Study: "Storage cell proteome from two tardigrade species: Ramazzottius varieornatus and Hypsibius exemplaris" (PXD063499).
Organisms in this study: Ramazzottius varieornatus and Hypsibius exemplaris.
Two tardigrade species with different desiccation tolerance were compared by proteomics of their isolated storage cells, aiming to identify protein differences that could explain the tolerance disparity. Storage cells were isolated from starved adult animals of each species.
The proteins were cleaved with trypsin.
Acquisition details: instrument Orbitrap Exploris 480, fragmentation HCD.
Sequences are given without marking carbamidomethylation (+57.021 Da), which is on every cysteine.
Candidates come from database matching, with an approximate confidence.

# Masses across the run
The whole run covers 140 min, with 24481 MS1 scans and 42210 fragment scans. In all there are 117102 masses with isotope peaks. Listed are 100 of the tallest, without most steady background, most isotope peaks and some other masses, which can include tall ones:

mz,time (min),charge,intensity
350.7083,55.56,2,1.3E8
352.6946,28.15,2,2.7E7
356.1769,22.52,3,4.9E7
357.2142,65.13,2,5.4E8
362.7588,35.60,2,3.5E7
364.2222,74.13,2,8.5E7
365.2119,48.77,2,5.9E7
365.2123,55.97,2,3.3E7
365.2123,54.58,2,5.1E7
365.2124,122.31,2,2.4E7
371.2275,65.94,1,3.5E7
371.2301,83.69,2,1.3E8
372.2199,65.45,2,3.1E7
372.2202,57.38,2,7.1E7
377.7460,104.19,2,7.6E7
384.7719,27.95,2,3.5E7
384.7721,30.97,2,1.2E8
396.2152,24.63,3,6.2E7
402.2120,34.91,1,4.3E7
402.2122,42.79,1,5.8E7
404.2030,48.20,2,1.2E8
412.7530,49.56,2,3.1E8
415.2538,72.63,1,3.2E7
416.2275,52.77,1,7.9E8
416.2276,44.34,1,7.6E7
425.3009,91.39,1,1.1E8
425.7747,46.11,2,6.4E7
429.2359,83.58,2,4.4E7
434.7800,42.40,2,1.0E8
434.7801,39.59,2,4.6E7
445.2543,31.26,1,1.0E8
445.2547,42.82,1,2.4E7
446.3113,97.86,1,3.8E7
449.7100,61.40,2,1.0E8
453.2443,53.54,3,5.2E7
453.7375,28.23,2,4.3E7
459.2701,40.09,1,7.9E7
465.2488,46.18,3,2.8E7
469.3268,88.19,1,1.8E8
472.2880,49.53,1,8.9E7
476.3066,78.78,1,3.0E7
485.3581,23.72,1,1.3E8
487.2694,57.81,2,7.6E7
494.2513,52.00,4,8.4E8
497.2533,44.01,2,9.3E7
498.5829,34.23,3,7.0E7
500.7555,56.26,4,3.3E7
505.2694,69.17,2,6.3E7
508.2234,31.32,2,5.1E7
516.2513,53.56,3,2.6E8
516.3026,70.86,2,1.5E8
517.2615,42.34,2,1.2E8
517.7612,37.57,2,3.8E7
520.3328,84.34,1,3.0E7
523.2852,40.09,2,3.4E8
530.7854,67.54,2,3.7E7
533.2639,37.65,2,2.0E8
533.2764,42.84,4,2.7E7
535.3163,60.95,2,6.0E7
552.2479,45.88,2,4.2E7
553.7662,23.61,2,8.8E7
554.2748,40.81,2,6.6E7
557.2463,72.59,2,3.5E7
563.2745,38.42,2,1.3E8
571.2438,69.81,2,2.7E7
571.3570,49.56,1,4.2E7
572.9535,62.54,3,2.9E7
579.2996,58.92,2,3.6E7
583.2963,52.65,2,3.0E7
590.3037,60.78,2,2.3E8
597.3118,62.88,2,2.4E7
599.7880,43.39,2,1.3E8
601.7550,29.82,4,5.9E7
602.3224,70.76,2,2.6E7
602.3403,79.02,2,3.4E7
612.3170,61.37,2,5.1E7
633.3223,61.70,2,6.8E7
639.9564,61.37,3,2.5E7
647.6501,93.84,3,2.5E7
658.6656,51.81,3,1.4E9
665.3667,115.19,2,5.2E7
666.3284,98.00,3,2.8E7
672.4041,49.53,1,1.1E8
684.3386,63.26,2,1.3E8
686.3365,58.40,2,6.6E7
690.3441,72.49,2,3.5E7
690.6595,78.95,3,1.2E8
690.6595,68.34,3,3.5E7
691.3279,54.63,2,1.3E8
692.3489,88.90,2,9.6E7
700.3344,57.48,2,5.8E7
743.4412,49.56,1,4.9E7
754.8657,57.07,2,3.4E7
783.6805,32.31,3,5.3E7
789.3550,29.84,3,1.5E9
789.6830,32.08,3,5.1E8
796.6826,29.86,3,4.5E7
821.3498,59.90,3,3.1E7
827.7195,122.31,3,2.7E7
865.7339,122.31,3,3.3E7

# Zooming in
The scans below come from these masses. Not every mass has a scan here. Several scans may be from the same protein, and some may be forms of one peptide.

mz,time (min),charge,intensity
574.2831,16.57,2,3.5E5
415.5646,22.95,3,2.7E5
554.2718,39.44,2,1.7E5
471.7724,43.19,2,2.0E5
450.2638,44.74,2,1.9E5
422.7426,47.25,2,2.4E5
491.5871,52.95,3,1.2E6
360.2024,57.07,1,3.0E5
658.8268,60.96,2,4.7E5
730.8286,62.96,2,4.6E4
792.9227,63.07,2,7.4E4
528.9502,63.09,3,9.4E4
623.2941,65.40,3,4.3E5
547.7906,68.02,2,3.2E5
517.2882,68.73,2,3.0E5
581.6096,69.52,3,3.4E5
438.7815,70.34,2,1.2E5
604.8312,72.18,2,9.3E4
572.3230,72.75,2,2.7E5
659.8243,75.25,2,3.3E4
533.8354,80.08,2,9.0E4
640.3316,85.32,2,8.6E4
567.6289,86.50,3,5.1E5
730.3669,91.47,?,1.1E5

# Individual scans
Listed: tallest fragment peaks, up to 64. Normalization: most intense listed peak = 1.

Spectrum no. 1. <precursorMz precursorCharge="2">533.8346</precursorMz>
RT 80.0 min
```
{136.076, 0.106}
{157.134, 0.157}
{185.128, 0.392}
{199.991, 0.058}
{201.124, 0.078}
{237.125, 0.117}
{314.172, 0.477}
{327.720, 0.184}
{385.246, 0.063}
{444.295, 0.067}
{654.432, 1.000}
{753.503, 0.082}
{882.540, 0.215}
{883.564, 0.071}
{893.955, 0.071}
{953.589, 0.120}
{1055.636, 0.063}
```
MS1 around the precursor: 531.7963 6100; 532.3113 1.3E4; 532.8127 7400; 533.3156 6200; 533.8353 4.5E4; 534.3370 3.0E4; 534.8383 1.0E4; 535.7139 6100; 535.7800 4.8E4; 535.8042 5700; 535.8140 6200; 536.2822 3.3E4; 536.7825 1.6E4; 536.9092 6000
ID: IAEVPIVLGR, probability 0.99
Explained peaks: 157.134 is a2+, 185.128 is b2+, 314.172 is b3+, 327.720 is y6++, 444.295 is y4+, 654.432 is y6+, 753.503 is y7+, 882.540 is y8+, 953.589 is y9+

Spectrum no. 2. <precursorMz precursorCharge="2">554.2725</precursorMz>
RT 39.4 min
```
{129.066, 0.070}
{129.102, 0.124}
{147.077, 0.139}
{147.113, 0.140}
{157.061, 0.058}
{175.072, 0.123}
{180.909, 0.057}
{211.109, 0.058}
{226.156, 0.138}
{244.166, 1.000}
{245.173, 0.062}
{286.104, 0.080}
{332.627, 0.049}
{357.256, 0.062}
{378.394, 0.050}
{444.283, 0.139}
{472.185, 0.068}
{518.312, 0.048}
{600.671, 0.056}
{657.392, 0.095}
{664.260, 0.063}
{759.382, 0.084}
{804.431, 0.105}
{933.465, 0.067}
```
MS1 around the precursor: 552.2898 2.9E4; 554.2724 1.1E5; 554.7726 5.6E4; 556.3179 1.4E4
ID: SSEM(ox)NVSIPK, probability 0.99
Explained peaks: 129.102 is y1-H2O+, 147.077 is a2+, 147.113 is y1+, 157.061 is b2-H2O+, 175.072 is b2+, 226.156 is y2-H2O+, 244.166 is y2+, 286.104 is b3-H2O+, 357.256 is y3+, 444.283 is y4+, 657.392 is y6+, 664.260 is b6+, 804.431 is y7+, 933.465 is y8+

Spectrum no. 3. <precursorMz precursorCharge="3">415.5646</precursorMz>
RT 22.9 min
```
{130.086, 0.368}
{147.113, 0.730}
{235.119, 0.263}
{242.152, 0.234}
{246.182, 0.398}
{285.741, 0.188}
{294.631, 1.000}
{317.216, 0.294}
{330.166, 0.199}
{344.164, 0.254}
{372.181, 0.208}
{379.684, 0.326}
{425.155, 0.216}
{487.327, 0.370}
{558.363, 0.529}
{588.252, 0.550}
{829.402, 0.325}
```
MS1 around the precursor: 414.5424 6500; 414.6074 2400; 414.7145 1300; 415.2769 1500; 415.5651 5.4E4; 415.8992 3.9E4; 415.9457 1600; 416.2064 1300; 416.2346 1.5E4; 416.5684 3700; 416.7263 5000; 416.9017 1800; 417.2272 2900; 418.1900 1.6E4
ID: PHHTDVAAVAVK, probability 0.99
Explained peaks: 130.086 is y1-NH3+, 147.113 is y1+, 235.119 is b2+, 242.152 is int. VAA, 246.182 is y2+, 294.631 is b5++, 317.216 is y3+, 344.164 is b6++, 372.181 is b3+, 379.684 is b7++, 487.327 is y5+, 558.363 is y6+, 588.252 is b5+, 829.402 is b8+

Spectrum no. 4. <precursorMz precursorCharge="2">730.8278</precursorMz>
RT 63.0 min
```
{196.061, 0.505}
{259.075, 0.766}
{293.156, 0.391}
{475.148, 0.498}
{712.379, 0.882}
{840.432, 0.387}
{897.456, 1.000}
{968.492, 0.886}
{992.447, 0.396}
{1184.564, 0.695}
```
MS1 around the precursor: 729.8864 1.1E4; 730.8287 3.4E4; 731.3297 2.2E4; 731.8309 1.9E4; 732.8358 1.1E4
ID: EM(ox)TDAGQFYINR, probability 0.90
Explained peaks: 259.075 is b2-H2O+, 475.148 is b4-H2O+, 712.379 is y5+, 840.432 is y6+, 897.456 is y7+, 968.492 is y8+, 1184.564 is y10+

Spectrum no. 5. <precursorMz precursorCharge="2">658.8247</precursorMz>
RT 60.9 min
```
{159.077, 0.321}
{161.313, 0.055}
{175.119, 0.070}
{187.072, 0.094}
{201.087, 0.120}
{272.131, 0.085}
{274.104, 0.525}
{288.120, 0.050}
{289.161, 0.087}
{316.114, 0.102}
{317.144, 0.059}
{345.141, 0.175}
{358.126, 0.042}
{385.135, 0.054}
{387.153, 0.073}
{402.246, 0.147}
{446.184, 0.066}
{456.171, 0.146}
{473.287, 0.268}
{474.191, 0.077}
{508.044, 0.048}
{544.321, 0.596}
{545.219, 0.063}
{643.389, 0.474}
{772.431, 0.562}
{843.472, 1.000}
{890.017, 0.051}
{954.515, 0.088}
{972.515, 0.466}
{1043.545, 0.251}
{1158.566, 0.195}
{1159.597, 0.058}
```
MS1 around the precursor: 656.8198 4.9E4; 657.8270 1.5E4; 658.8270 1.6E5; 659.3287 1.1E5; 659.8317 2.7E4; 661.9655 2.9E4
ID: SADAEAEVAALNR, probability 0.99
Explained peaks: 159.077 is b2+, 175.119 is y1+, 187.072 is int. AD, 201.087 is int. AE, 272.131 is y2-NH3+, 274.104 is b3+, 289.161 is y2+, 316.114 is int. DAE, 317.144 is a4+, 345.141 is b4+, 387.153 is int. ADAE, 402.246 is y3+, 456.171 is b5-H2O+, 473.287 is y4+, 544.321 is y5+, 545.219 is b6+, 643.389 is y6+, 772.431 is y7+, 843.472 is y8+, 972.515 is y9+, 1043.545 is y10+, 1158.566 is y11+

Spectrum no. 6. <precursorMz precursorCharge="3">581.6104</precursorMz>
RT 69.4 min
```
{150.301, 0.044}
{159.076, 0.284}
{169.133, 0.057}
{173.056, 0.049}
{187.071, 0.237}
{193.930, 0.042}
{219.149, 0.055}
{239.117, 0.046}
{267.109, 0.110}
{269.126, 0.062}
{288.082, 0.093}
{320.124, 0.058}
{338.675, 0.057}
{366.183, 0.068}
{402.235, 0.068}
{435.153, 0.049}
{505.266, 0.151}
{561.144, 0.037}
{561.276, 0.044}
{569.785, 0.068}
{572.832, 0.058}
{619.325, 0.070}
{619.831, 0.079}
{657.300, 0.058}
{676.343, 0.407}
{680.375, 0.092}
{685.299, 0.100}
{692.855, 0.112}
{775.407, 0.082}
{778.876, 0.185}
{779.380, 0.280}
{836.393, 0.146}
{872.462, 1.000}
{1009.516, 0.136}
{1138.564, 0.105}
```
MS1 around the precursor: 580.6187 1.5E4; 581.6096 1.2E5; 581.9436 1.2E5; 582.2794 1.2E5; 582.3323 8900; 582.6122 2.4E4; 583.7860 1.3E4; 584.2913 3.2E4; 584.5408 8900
ID: ADGDFVEHPVPEQFR, probability 0.99
Explained peaks: 159.076 is a2+, 173.056 is int. DG, 187.071 is b2+, 267.109 is int. EH, 288.082 is int. DGD, 320.124 is int. GDF, 338.675 is y5++, 435.153 is int. DGDF, 505.266 is y8++, 561.276 is y4-H2O+, 569.785 is y9++, 619.325 is y10++, 619.831 is y10++ isotope, 676.343 is y5+, 692.855 is y11++, 775.407 is y6+, 778.876 is y13++, 779.380 is y13++ isotope, 836.393 is y14++, 872.462 is y7+, 1009.516 is y8+, 1138.564 is y9+

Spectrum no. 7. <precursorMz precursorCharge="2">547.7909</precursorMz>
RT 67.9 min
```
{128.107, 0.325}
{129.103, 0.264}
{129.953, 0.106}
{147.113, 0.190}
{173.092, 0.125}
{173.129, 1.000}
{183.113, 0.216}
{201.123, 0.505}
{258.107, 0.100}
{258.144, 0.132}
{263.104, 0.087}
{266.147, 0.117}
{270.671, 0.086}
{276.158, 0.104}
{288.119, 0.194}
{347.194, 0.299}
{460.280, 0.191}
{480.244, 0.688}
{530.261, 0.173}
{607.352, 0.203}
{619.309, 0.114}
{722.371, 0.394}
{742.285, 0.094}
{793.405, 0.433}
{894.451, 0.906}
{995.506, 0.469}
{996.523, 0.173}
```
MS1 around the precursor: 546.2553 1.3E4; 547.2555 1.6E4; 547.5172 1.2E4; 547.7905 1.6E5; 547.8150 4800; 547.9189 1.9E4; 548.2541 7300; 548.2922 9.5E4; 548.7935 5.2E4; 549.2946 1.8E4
ID: VTTADFLAEK, probability 0.99
Explained peaks: 129.103 is y1-H2O+, 147.113 is y1+, 173.092 is int. TA, 173.129 is a2+, 183.113 is b2-H2O+, 201.123 is b2+, 258.144 is y2-H2O+, 263.104 is int. DF, 276.158 is y2+, 288.119 is int. TAD, 347.194 is y3+, 460.280 is y4+, 607.352 is y5+, 722.371 is y6+, 793.405 is y7+, 894.451 is y8+, 995.506 is y9+

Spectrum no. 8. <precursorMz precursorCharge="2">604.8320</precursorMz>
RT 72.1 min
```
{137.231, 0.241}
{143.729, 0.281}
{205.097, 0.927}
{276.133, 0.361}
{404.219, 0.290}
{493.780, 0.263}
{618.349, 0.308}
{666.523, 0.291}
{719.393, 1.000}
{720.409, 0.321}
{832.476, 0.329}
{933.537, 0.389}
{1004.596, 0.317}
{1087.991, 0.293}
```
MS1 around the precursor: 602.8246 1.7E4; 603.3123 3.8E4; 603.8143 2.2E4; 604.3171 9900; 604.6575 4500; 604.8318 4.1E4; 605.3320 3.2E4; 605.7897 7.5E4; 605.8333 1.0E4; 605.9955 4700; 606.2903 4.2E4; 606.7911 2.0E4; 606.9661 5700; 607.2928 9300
ID: FGATLTTLAGEK, probability 0.99
Explained peaks: 205.097 is b2+, 276.133 is b3+, 404.219 is y4+, 493.780 is y10-H2O++, 618.349 is y6+, 719.393 is y7+, 832.476 is y8+, 933.537 is y9+

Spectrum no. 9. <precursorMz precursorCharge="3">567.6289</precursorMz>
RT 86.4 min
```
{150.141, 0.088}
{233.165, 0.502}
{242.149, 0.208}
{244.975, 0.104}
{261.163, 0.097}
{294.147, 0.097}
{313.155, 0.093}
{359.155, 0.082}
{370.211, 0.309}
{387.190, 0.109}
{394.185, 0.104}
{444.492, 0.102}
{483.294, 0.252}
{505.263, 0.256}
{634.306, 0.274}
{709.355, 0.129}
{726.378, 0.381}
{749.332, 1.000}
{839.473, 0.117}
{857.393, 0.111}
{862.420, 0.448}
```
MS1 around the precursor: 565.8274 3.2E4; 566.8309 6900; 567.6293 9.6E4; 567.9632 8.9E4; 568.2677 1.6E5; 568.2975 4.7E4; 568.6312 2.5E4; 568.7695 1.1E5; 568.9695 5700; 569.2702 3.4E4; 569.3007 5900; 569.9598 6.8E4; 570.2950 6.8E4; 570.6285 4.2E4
ID: IQQIENLLDETQEK, probability 0.99
Explained peaks: 242.149 is b2+, 359.155 is int. ETQ, 370.211 is b3+, 387.190 is y3-NH3+, 483.294 is b4+, 505.263 is y4+, 634.306 is y5+, 709.355 is b6-NH3+, 726.378 is b6+, 749.332 is y6+, 839.473 is b7+, 862.420 is y7+

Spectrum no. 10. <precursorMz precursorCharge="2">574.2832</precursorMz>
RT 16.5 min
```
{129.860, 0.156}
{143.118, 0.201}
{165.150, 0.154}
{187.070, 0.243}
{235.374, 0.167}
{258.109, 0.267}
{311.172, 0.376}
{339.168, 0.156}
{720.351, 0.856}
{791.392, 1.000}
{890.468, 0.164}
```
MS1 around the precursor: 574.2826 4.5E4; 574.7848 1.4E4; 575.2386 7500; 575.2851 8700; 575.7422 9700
ID: EGAVAGGTTQEK, probability 0.90
Explained peaks: 187.070 is b2+, 258.109 is b3+, 339.168 is b4-H2O+, 720.351 is y7+, 791.392 is y8+, 890.468 is y9+

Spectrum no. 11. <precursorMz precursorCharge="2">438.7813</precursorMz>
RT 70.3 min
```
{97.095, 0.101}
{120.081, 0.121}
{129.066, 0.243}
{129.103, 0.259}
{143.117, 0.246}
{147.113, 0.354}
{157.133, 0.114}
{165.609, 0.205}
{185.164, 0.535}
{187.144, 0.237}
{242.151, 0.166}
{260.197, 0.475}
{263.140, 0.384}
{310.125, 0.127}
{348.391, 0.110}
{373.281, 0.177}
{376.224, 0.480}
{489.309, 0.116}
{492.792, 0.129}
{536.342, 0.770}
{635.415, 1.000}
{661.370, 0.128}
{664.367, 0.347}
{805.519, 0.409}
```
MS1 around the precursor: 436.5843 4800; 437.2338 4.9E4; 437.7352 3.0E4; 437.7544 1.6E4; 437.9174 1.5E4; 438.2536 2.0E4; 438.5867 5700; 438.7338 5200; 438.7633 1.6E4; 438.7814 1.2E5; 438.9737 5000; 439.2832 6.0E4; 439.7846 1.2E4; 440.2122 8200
ID: AGIVYIIK, probability 0.99
Explained peaks: 129.066 is b2+, 129.103 is y1-H2O+, 147.113 is y1+, 242.151 is b3+, 260.197 is y2+, 263.140 is int. VY, 373.281 is y3+, 376.224 is int. IVY, 489.309 is int. IVYI, 536.342 is y4+, 635.415 is y5+, 805.519 is y7+

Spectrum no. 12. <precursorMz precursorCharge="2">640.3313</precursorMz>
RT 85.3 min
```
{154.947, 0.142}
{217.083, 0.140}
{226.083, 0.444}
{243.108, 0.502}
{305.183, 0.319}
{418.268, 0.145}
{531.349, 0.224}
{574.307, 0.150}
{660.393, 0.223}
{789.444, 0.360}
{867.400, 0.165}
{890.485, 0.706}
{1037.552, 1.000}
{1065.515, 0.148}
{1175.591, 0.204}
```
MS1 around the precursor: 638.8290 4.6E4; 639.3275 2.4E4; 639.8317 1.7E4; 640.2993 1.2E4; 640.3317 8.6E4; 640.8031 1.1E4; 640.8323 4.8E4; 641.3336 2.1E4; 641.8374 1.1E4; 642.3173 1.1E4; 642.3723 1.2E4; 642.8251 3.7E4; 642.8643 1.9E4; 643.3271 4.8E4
ID: NQFTEELLGTK, probability 0.99
Explained peaks: 226.083 is b2-NH3+, 243.108 is b2+, 305.183 is y3+, 418.268 is y4+, 531.349 is y5+, 574.307 is y10-H2O++, 660.393 is y6+, 789.444 is y7+, 890.485 is y8+, 1037.552 is y9+

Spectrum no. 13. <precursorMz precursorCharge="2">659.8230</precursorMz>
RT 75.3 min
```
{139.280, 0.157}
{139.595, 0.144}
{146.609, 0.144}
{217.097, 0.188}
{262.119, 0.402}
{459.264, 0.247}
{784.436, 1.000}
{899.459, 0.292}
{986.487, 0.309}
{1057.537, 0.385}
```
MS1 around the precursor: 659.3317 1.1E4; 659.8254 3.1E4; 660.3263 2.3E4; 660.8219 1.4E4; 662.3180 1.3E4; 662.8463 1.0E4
ID: FNASDPLDVNAR, probability 0.90
Explained peaks: 262.119 is b2+, 459.264 is y4+, 784.436 is y7+, 899.459 is y8+, 986.487 is y9+, 1057.537 is y10+

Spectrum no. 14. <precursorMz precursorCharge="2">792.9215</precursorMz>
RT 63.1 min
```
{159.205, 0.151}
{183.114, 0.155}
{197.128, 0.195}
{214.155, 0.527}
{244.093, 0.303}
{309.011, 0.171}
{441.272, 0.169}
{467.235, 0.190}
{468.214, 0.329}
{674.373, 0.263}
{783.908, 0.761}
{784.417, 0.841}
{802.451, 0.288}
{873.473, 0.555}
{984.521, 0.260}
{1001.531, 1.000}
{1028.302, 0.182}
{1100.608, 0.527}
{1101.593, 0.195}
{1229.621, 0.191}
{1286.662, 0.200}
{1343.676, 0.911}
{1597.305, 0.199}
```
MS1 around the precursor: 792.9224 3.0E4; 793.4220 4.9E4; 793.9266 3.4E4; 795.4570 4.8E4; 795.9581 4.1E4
ID: QIGGEVQAQASIVER, probability 0.99
Explained peaks: 214.155 is a2+, 244.093 is int. GGE, 468.214 is b5-NH3+, 674.373 is y6+, 783.908 is parent-H2O++, 784.417 is parent-NH3++, 802.451 is y7+, 873.473 is y8+, 984.521 is y9-NH3+, 1001.531 is y9+, 1100.608 is y10+, 1229.621 is y11+, 1286.662 is y12+, 1343.676 is y13+

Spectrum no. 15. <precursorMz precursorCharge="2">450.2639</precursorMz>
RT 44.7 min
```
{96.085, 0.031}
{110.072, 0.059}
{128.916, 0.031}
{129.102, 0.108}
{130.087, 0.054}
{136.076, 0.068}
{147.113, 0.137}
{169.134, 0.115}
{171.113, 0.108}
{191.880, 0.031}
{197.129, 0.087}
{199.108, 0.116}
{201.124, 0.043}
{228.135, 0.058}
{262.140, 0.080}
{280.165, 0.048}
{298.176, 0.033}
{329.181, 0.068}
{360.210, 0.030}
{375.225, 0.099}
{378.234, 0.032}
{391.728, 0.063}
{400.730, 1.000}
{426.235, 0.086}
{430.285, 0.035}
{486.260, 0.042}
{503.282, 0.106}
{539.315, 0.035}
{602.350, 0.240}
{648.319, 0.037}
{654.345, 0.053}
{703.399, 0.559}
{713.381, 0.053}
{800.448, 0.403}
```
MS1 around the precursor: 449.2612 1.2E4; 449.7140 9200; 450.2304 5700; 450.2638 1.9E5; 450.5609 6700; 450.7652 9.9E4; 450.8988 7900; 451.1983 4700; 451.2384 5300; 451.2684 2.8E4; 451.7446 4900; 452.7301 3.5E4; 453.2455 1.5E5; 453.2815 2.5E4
ID: VPTVQIDK, probability 0.99
Explained peaks: 129.102 is y1-H2O+, 130.087 is y1-NH3+, 147.113 is y1+, 169.134 is a2+, 171.113 is int. PT-CO, 197.129 is b2+, 199.108 is int. PT, 201.124 is int. TV, 228.135 is int. VQ, 262.140 is y2+, 280.165 is b3-H2O+, 298.176 is b3+, 329.181 is int. TVQ, 375.225 is y3+, 391.728 is y7-H2O++, 400.730 is y7++, 426.235 is int. PTVQ, 486.260 is y4-NH3+, 503.282 is y4+, 539.315 is int. PTVQI, 602.350 is y5+, 654.345 is int. PTVQID, 703.399 is y6+, 800.448 is y7+

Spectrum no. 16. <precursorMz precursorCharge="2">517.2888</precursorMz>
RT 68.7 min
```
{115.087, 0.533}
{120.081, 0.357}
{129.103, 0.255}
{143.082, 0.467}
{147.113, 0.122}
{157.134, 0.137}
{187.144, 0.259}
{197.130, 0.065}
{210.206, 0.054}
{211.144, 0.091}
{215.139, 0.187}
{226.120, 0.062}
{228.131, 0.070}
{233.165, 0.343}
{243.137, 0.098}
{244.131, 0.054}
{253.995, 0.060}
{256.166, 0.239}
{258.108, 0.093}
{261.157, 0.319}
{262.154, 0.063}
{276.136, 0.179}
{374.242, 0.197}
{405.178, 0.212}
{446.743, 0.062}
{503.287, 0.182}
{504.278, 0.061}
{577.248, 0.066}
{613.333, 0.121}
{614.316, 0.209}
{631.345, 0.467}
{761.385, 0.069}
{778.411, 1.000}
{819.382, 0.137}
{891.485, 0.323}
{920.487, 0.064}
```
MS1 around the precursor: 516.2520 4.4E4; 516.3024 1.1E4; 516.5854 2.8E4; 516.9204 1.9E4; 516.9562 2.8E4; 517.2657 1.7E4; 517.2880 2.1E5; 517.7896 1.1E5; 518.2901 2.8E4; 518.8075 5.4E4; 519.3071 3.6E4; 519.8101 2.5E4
ID: AALFQELNK, probability 0.99
Explained peaks: 115.087 is a2+, 120.081 is imm(F), 129.103 is y1-H2O+, 143.082 is b2+, 147.113 is y1+, 243.137 is y4-H2O++, 244.131 is y2-NH3+, 256.166 is b3+, 258.108 is int. QE, 261.157 is y2+, 276.136 is int. FQ, 374.242 is y3+, 405.178 is int. FQE, 503.287 is y4+, 613.333 is y5-H2O+, 614.316 is y5-NH3+, 631.345 is y5+, 761.385 is y6-NH3+, 778.411 is y6+, 891.485 is y7+

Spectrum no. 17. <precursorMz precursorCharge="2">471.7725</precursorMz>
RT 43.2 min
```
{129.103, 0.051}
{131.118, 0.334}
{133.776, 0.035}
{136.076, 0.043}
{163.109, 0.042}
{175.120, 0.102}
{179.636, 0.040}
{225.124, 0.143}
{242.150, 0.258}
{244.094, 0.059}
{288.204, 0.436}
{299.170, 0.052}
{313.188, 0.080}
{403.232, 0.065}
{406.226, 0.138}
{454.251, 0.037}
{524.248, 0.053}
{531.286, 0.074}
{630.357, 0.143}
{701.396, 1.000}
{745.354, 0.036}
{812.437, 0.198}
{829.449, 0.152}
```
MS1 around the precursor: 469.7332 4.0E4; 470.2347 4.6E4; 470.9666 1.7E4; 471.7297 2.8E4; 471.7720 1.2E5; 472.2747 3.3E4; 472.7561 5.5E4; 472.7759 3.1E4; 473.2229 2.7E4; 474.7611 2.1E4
ID: IQAVQDIR, probability 0.99
Explained peaks: 175.120 is y1+, 225.124 is b2-NH3+, 242.150 is b2+, 244.094 is int. QD, 288.204 is y2+, 299.170 is int. QAV, 313.188 is b3+, 403.232 is y3+, 406.226 is y7-H2O++, 531.286 is y4+, 630.357 is y5+, 701.396 is y6+, 812.437 is y7-NH3+, 829.449 is y7+

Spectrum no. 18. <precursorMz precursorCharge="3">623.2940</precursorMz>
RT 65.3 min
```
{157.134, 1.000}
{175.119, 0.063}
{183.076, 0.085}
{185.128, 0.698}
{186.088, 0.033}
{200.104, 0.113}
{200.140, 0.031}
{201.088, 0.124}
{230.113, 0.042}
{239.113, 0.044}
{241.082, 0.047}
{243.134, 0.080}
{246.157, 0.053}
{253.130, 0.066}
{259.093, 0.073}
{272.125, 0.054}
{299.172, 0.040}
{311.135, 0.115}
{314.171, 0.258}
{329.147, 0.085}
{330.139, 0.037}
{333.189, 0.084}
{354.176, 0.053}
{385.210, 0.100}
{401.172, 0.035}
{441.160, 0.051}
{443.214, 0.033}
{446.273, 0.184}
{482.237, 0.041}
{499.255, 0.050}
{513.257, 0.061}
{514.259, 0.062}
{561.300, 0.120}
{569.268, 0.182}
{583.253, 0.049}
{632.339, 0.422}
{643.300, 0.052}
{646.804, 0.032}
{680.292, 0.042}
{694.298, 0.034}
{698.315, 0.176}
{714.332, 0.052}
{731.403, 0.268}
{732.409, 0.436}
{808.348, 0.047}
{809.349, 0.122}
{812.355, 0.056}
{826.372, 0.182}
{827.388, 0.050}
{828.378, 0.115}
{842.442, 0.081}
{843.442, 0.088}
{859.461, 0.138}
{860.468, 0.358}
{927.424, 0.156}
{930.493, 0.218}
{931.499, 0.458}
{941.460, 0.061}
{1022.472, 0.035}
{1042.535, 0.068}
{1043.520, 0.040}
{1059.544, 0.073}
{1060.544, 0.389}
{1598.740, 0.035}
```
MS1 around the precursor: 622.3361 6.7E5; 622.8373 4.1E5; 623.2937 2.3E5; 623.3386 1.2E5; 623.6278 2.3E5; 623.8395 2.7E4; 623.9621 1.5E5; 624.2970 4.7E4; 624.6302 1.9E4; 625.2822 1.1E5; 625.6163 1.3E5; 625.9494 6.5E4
ID: ALEEAEANLTQESQTHP, probability 0.99
Explained peaks: 157.134 is a2+, 183.076 is int. EA-H2O, 185.128 is b2+, 186.088 is int. AN, 201.088 is int. EA, 230.113 is int. TQ, 239.113 is int. TH, 241.082 is int. EE-H2O, 243.134 is int. LE, 253.130 is y2+, 259.093 is int. EE, 272.125 is int. AEA, 299.172 is int. ANL, 314.171 is b3+, 354.176 is y3+, 443.214 is b4+, 482.237 is y4+, 514.259 is b5+, 569.268 is y5+, 643.300 is b6+, 680.292 is y6-H2O+, 698.315 is y6+, 714.332 is b7+, 809.349 is y7-NH3+, 826.372 is y7+, 828.378 is b8+, 927.424 is y8+, 941.460 is b9+, 1598.740 is b15-NH3+

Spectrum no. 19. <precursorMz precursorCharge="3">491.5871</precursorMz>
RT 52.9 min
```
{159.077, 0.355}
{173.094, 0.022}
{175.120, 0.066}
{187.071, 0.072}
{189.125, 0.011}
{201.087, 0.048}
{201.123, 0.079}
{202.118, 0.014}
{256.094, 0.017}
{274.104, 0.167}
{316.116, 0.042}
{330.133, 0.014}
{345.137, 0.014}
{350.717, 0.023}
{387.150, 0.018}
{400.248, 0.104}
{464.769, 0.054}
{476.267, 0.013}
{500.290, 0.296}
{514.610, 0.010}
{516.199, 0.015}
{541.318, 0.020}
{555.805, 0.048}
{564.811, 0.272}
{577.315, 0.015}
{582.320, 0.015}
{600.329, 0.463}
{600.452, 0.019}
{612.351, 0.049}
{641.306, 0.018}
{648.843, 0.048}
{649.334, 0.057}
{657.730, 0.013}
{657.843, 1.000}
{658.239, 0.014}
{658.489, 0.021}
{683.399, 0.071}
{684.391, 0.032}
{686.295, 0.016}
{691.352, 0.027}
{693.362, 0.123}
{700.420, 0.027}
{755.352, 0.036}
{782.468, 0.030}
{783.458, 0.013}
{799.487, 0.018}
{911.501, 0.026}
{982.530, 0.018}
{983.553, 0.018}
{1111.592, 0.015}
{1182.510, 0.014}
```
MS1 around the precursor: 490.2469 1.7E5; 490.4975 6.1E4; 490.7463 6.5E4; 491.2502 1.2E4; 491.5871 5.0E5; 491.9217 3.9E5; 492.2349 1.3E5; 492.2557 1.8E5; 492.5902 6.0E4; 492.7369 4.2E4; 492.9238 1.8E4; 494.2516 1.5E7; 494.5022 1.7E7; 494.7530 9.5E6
Against scan 5, the neutral mass is about 156.10 Da heavier. The peaks in common include scan 5's b2+, b3+, b4+ and y1+. Moved by the same mass: that scan's y5+ to 700.420 (y6+ here), y6+ to 799.487 (y7+ here).
ID: SADAEAEVAALNRR, probability 0.99
Explained peaks: 159.077 is b2+, 173.094 is int. AE-CO, 175.120 is y1+, 187.071 is int. AD, 201.087 is int. AE, 256.094 is b3-H2O+, 274.104 is b3+, 316.116 is int. DAE, 345.137 is b4+, 350.717 is y6++, 387.150 is int. ADAE, 400.248 is y7++, 464.769 is y8++, 500.290 is y9++, 541.318 is y4-NH3+, 555.805 is y10-H2O++, 564.811 is y10++, 600.329 is y11++, 612.351 is y5-NH3+, 641.306 is b13-NH3++, 648.843 is y12-H2O++, 649.334 is y12-NH3++, 657.843 is y12++, 683.399 is y6-NH3+, 693.362 is y13++, 700.420 is y6+, 782.468 is y7-NH3+, 799.487 is y7+, 911.501 is y8-NH3+, 1111.592 is y10-NH3+

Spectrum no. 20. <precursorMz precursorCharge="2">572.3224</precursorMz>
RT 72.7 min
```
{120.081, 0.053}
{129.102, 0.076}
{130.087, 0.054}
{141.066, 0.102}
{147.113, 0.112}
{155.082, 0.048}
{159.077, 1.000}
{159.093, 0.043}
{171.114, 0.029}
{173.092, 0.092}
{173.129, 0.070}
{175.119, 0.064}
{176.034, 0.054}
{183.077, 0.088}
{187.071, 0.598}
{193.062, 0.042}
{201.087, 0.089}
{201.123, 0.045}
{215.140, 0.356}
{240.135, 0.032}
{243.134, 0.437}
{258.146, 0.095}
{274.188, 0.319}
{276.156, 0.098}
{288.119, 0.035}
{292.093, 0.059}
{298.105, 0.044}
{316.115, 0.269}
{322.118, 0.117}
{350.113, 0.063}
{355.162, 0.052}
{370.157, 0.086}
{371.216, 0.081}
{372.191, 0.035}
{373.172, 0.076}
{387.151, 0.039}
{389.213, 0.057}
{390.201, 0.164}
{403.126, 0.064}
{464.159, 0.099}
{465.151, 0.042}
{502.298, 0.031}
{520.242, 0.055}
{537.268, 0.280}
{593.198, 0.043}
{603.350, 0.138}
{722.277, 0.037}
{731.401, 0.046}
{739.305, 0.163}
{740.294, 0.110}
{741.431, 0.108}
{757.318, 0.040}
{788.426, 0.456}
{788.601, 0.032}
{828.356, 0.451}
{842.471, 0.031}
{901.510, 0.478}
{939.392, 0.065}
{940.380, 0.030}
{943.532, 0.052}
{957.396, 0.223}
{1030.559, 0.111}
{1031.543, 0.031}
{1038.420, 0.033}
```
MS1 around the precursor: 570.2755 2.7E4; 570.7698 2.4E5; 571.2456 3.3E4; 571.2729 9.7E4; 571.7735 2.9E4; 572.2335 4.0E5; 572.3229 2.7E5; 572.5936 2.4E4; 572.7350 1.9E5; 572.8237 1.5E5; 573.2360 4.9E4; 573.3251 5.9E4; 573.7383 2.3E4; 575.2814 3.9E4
ID: LELGQTIDVR, probability 0.99
Explained peaks: 175.119 is y1+, 215.140 is a2+, 243.134 is b2+, 274.188 is y2+, 372.191 is y3-NH3+, 389.213 is y3+, 502.298 is y4+, 603.350 is y5+, 731.401 is y6+, 788.426 is y7+, 901.510 is y8+, 1030.559 is y9+

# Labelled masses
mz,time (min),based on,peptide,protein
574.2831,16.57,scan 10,EGAVAGGTTQEK,Uncharacterized protein (A0A9X6NPF5)
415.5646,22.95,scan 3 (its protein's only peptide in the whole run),PHHTDVAAVAVK,MICOS complex subunit MIC10 (A0A1W0X413) (rests on one peptide)
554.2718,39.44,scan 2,SSEM(ox)NVSIPK,Adenylyl cyclase-associated protein 1 (A0A1W0WBB9)
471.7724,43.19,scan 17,IQAVQDIR,Adenylyl cyclase-associated protein 1 (A0A1W0WBB9)
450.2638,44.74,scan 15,VPTVQIDK,Adenylyl cyclase-associated protein 1 (A0A1W0WBB9)
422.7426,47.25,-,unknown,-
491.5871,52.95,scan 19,SADAEAEVAALNRR,Tropomyosin (A0A1D1V1Q9)
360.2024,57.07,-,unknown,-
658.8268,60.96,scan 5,SADAEAEVAALNR,Tropomyosin (A0A1D1V1Q9)
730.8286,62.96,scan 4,EM(ox)TDAGQFYINR,Adenylyl cyclase-associated protein 1 (A0A1W0WBB9)
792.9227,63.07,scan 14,QIGGEVQAQASIVER,Adenylyl cyclase-associated protein 1 (A0A1W0WBB9)
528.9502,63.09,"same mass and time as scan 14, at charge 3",QIGGEVQAQASIVER,Adenylyl cyclase-associated protein 1 (A0A1W0WBB9)
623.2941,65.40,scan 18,ALEEAEANLTQESQTHP,Uncharacterized protein (A0A9X6NPF5)
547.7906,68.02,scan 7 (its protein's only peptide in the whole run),VTTADFLAEK,Metallo-beta-lactamase domain-containing protein (A0A9X6RLI3) (rests on one peptide)
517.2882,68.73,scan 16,AALFQELNK,Adenylyl cyclase-associated protein 1 (A0A1W0WBB9)
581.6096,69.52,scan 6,ADGDFVEHPVPEQFR,Adenylyl cyclase-associated protein 1 (A0A1W0WBB9)
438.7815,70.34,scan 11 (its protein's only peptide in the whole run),AGIVYIIK,Proteasomal ubiquitin receptor ADRM1 homolog (A0A1W0WAV1) (rests on one peptide)
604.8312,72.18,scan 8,FGATLTTLAGEK,Uncharacterized protein (A0A1W0X3Z1)
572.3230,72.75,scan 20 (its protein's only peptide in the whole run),LELGQTIDVR,NADH-cytochrome b5 reductase (A0A1W0WT10) (rests on one peptide)
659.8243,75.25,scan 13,FNASDPLDVNAR,Maltose O-acetyltransferase (A0A1W0WX41)
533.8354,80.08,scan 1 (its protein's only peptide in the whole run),IAEVPIVLGR,PAT complex subunit CCDC47 (A0A1W0XCY1) (rests on one peptide)
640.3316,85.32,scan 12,NQFTEELLGTK,Maltose O-acetyltransferase (A0A1W0WX41)
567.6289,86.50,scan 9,IQQIENLLDETQEK,Tropomyosin (A0A1D1V1Q9)
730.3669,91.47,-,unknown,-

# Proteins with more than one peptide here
- Scans 2, 4, 6, 14, 15, 16 and 17: 7 peptides of Adenylyl cyclase-associated protein 1 (BV898_13230, A0A1W0WBB9). These scans cover residues 127-141, 175-182, 219-230, 327-335, 476-483 and 505-529 of its 547 residues.
- Scans 5, 9 and 19: 3 peptides of Tropomyosin (RvY_05755, A0A1D1V1Q9, Ramazzottius varieornatus). These scans cover residues 50-63 and 78-91 of its 284 residues.
- Scans 10 and 18: 2 peptides of Uncharacterized protein (BV898_18604, A0A9X6NPF5). These scans cover residues 35-46 and 53-69 of its 69 residues.
- Scans 12 and 13: 2 peptides of Maltose O-acetyltransferase (BV898_06308, A0A1W0WX41). These scans cover residues 77-99 of its 238 residues.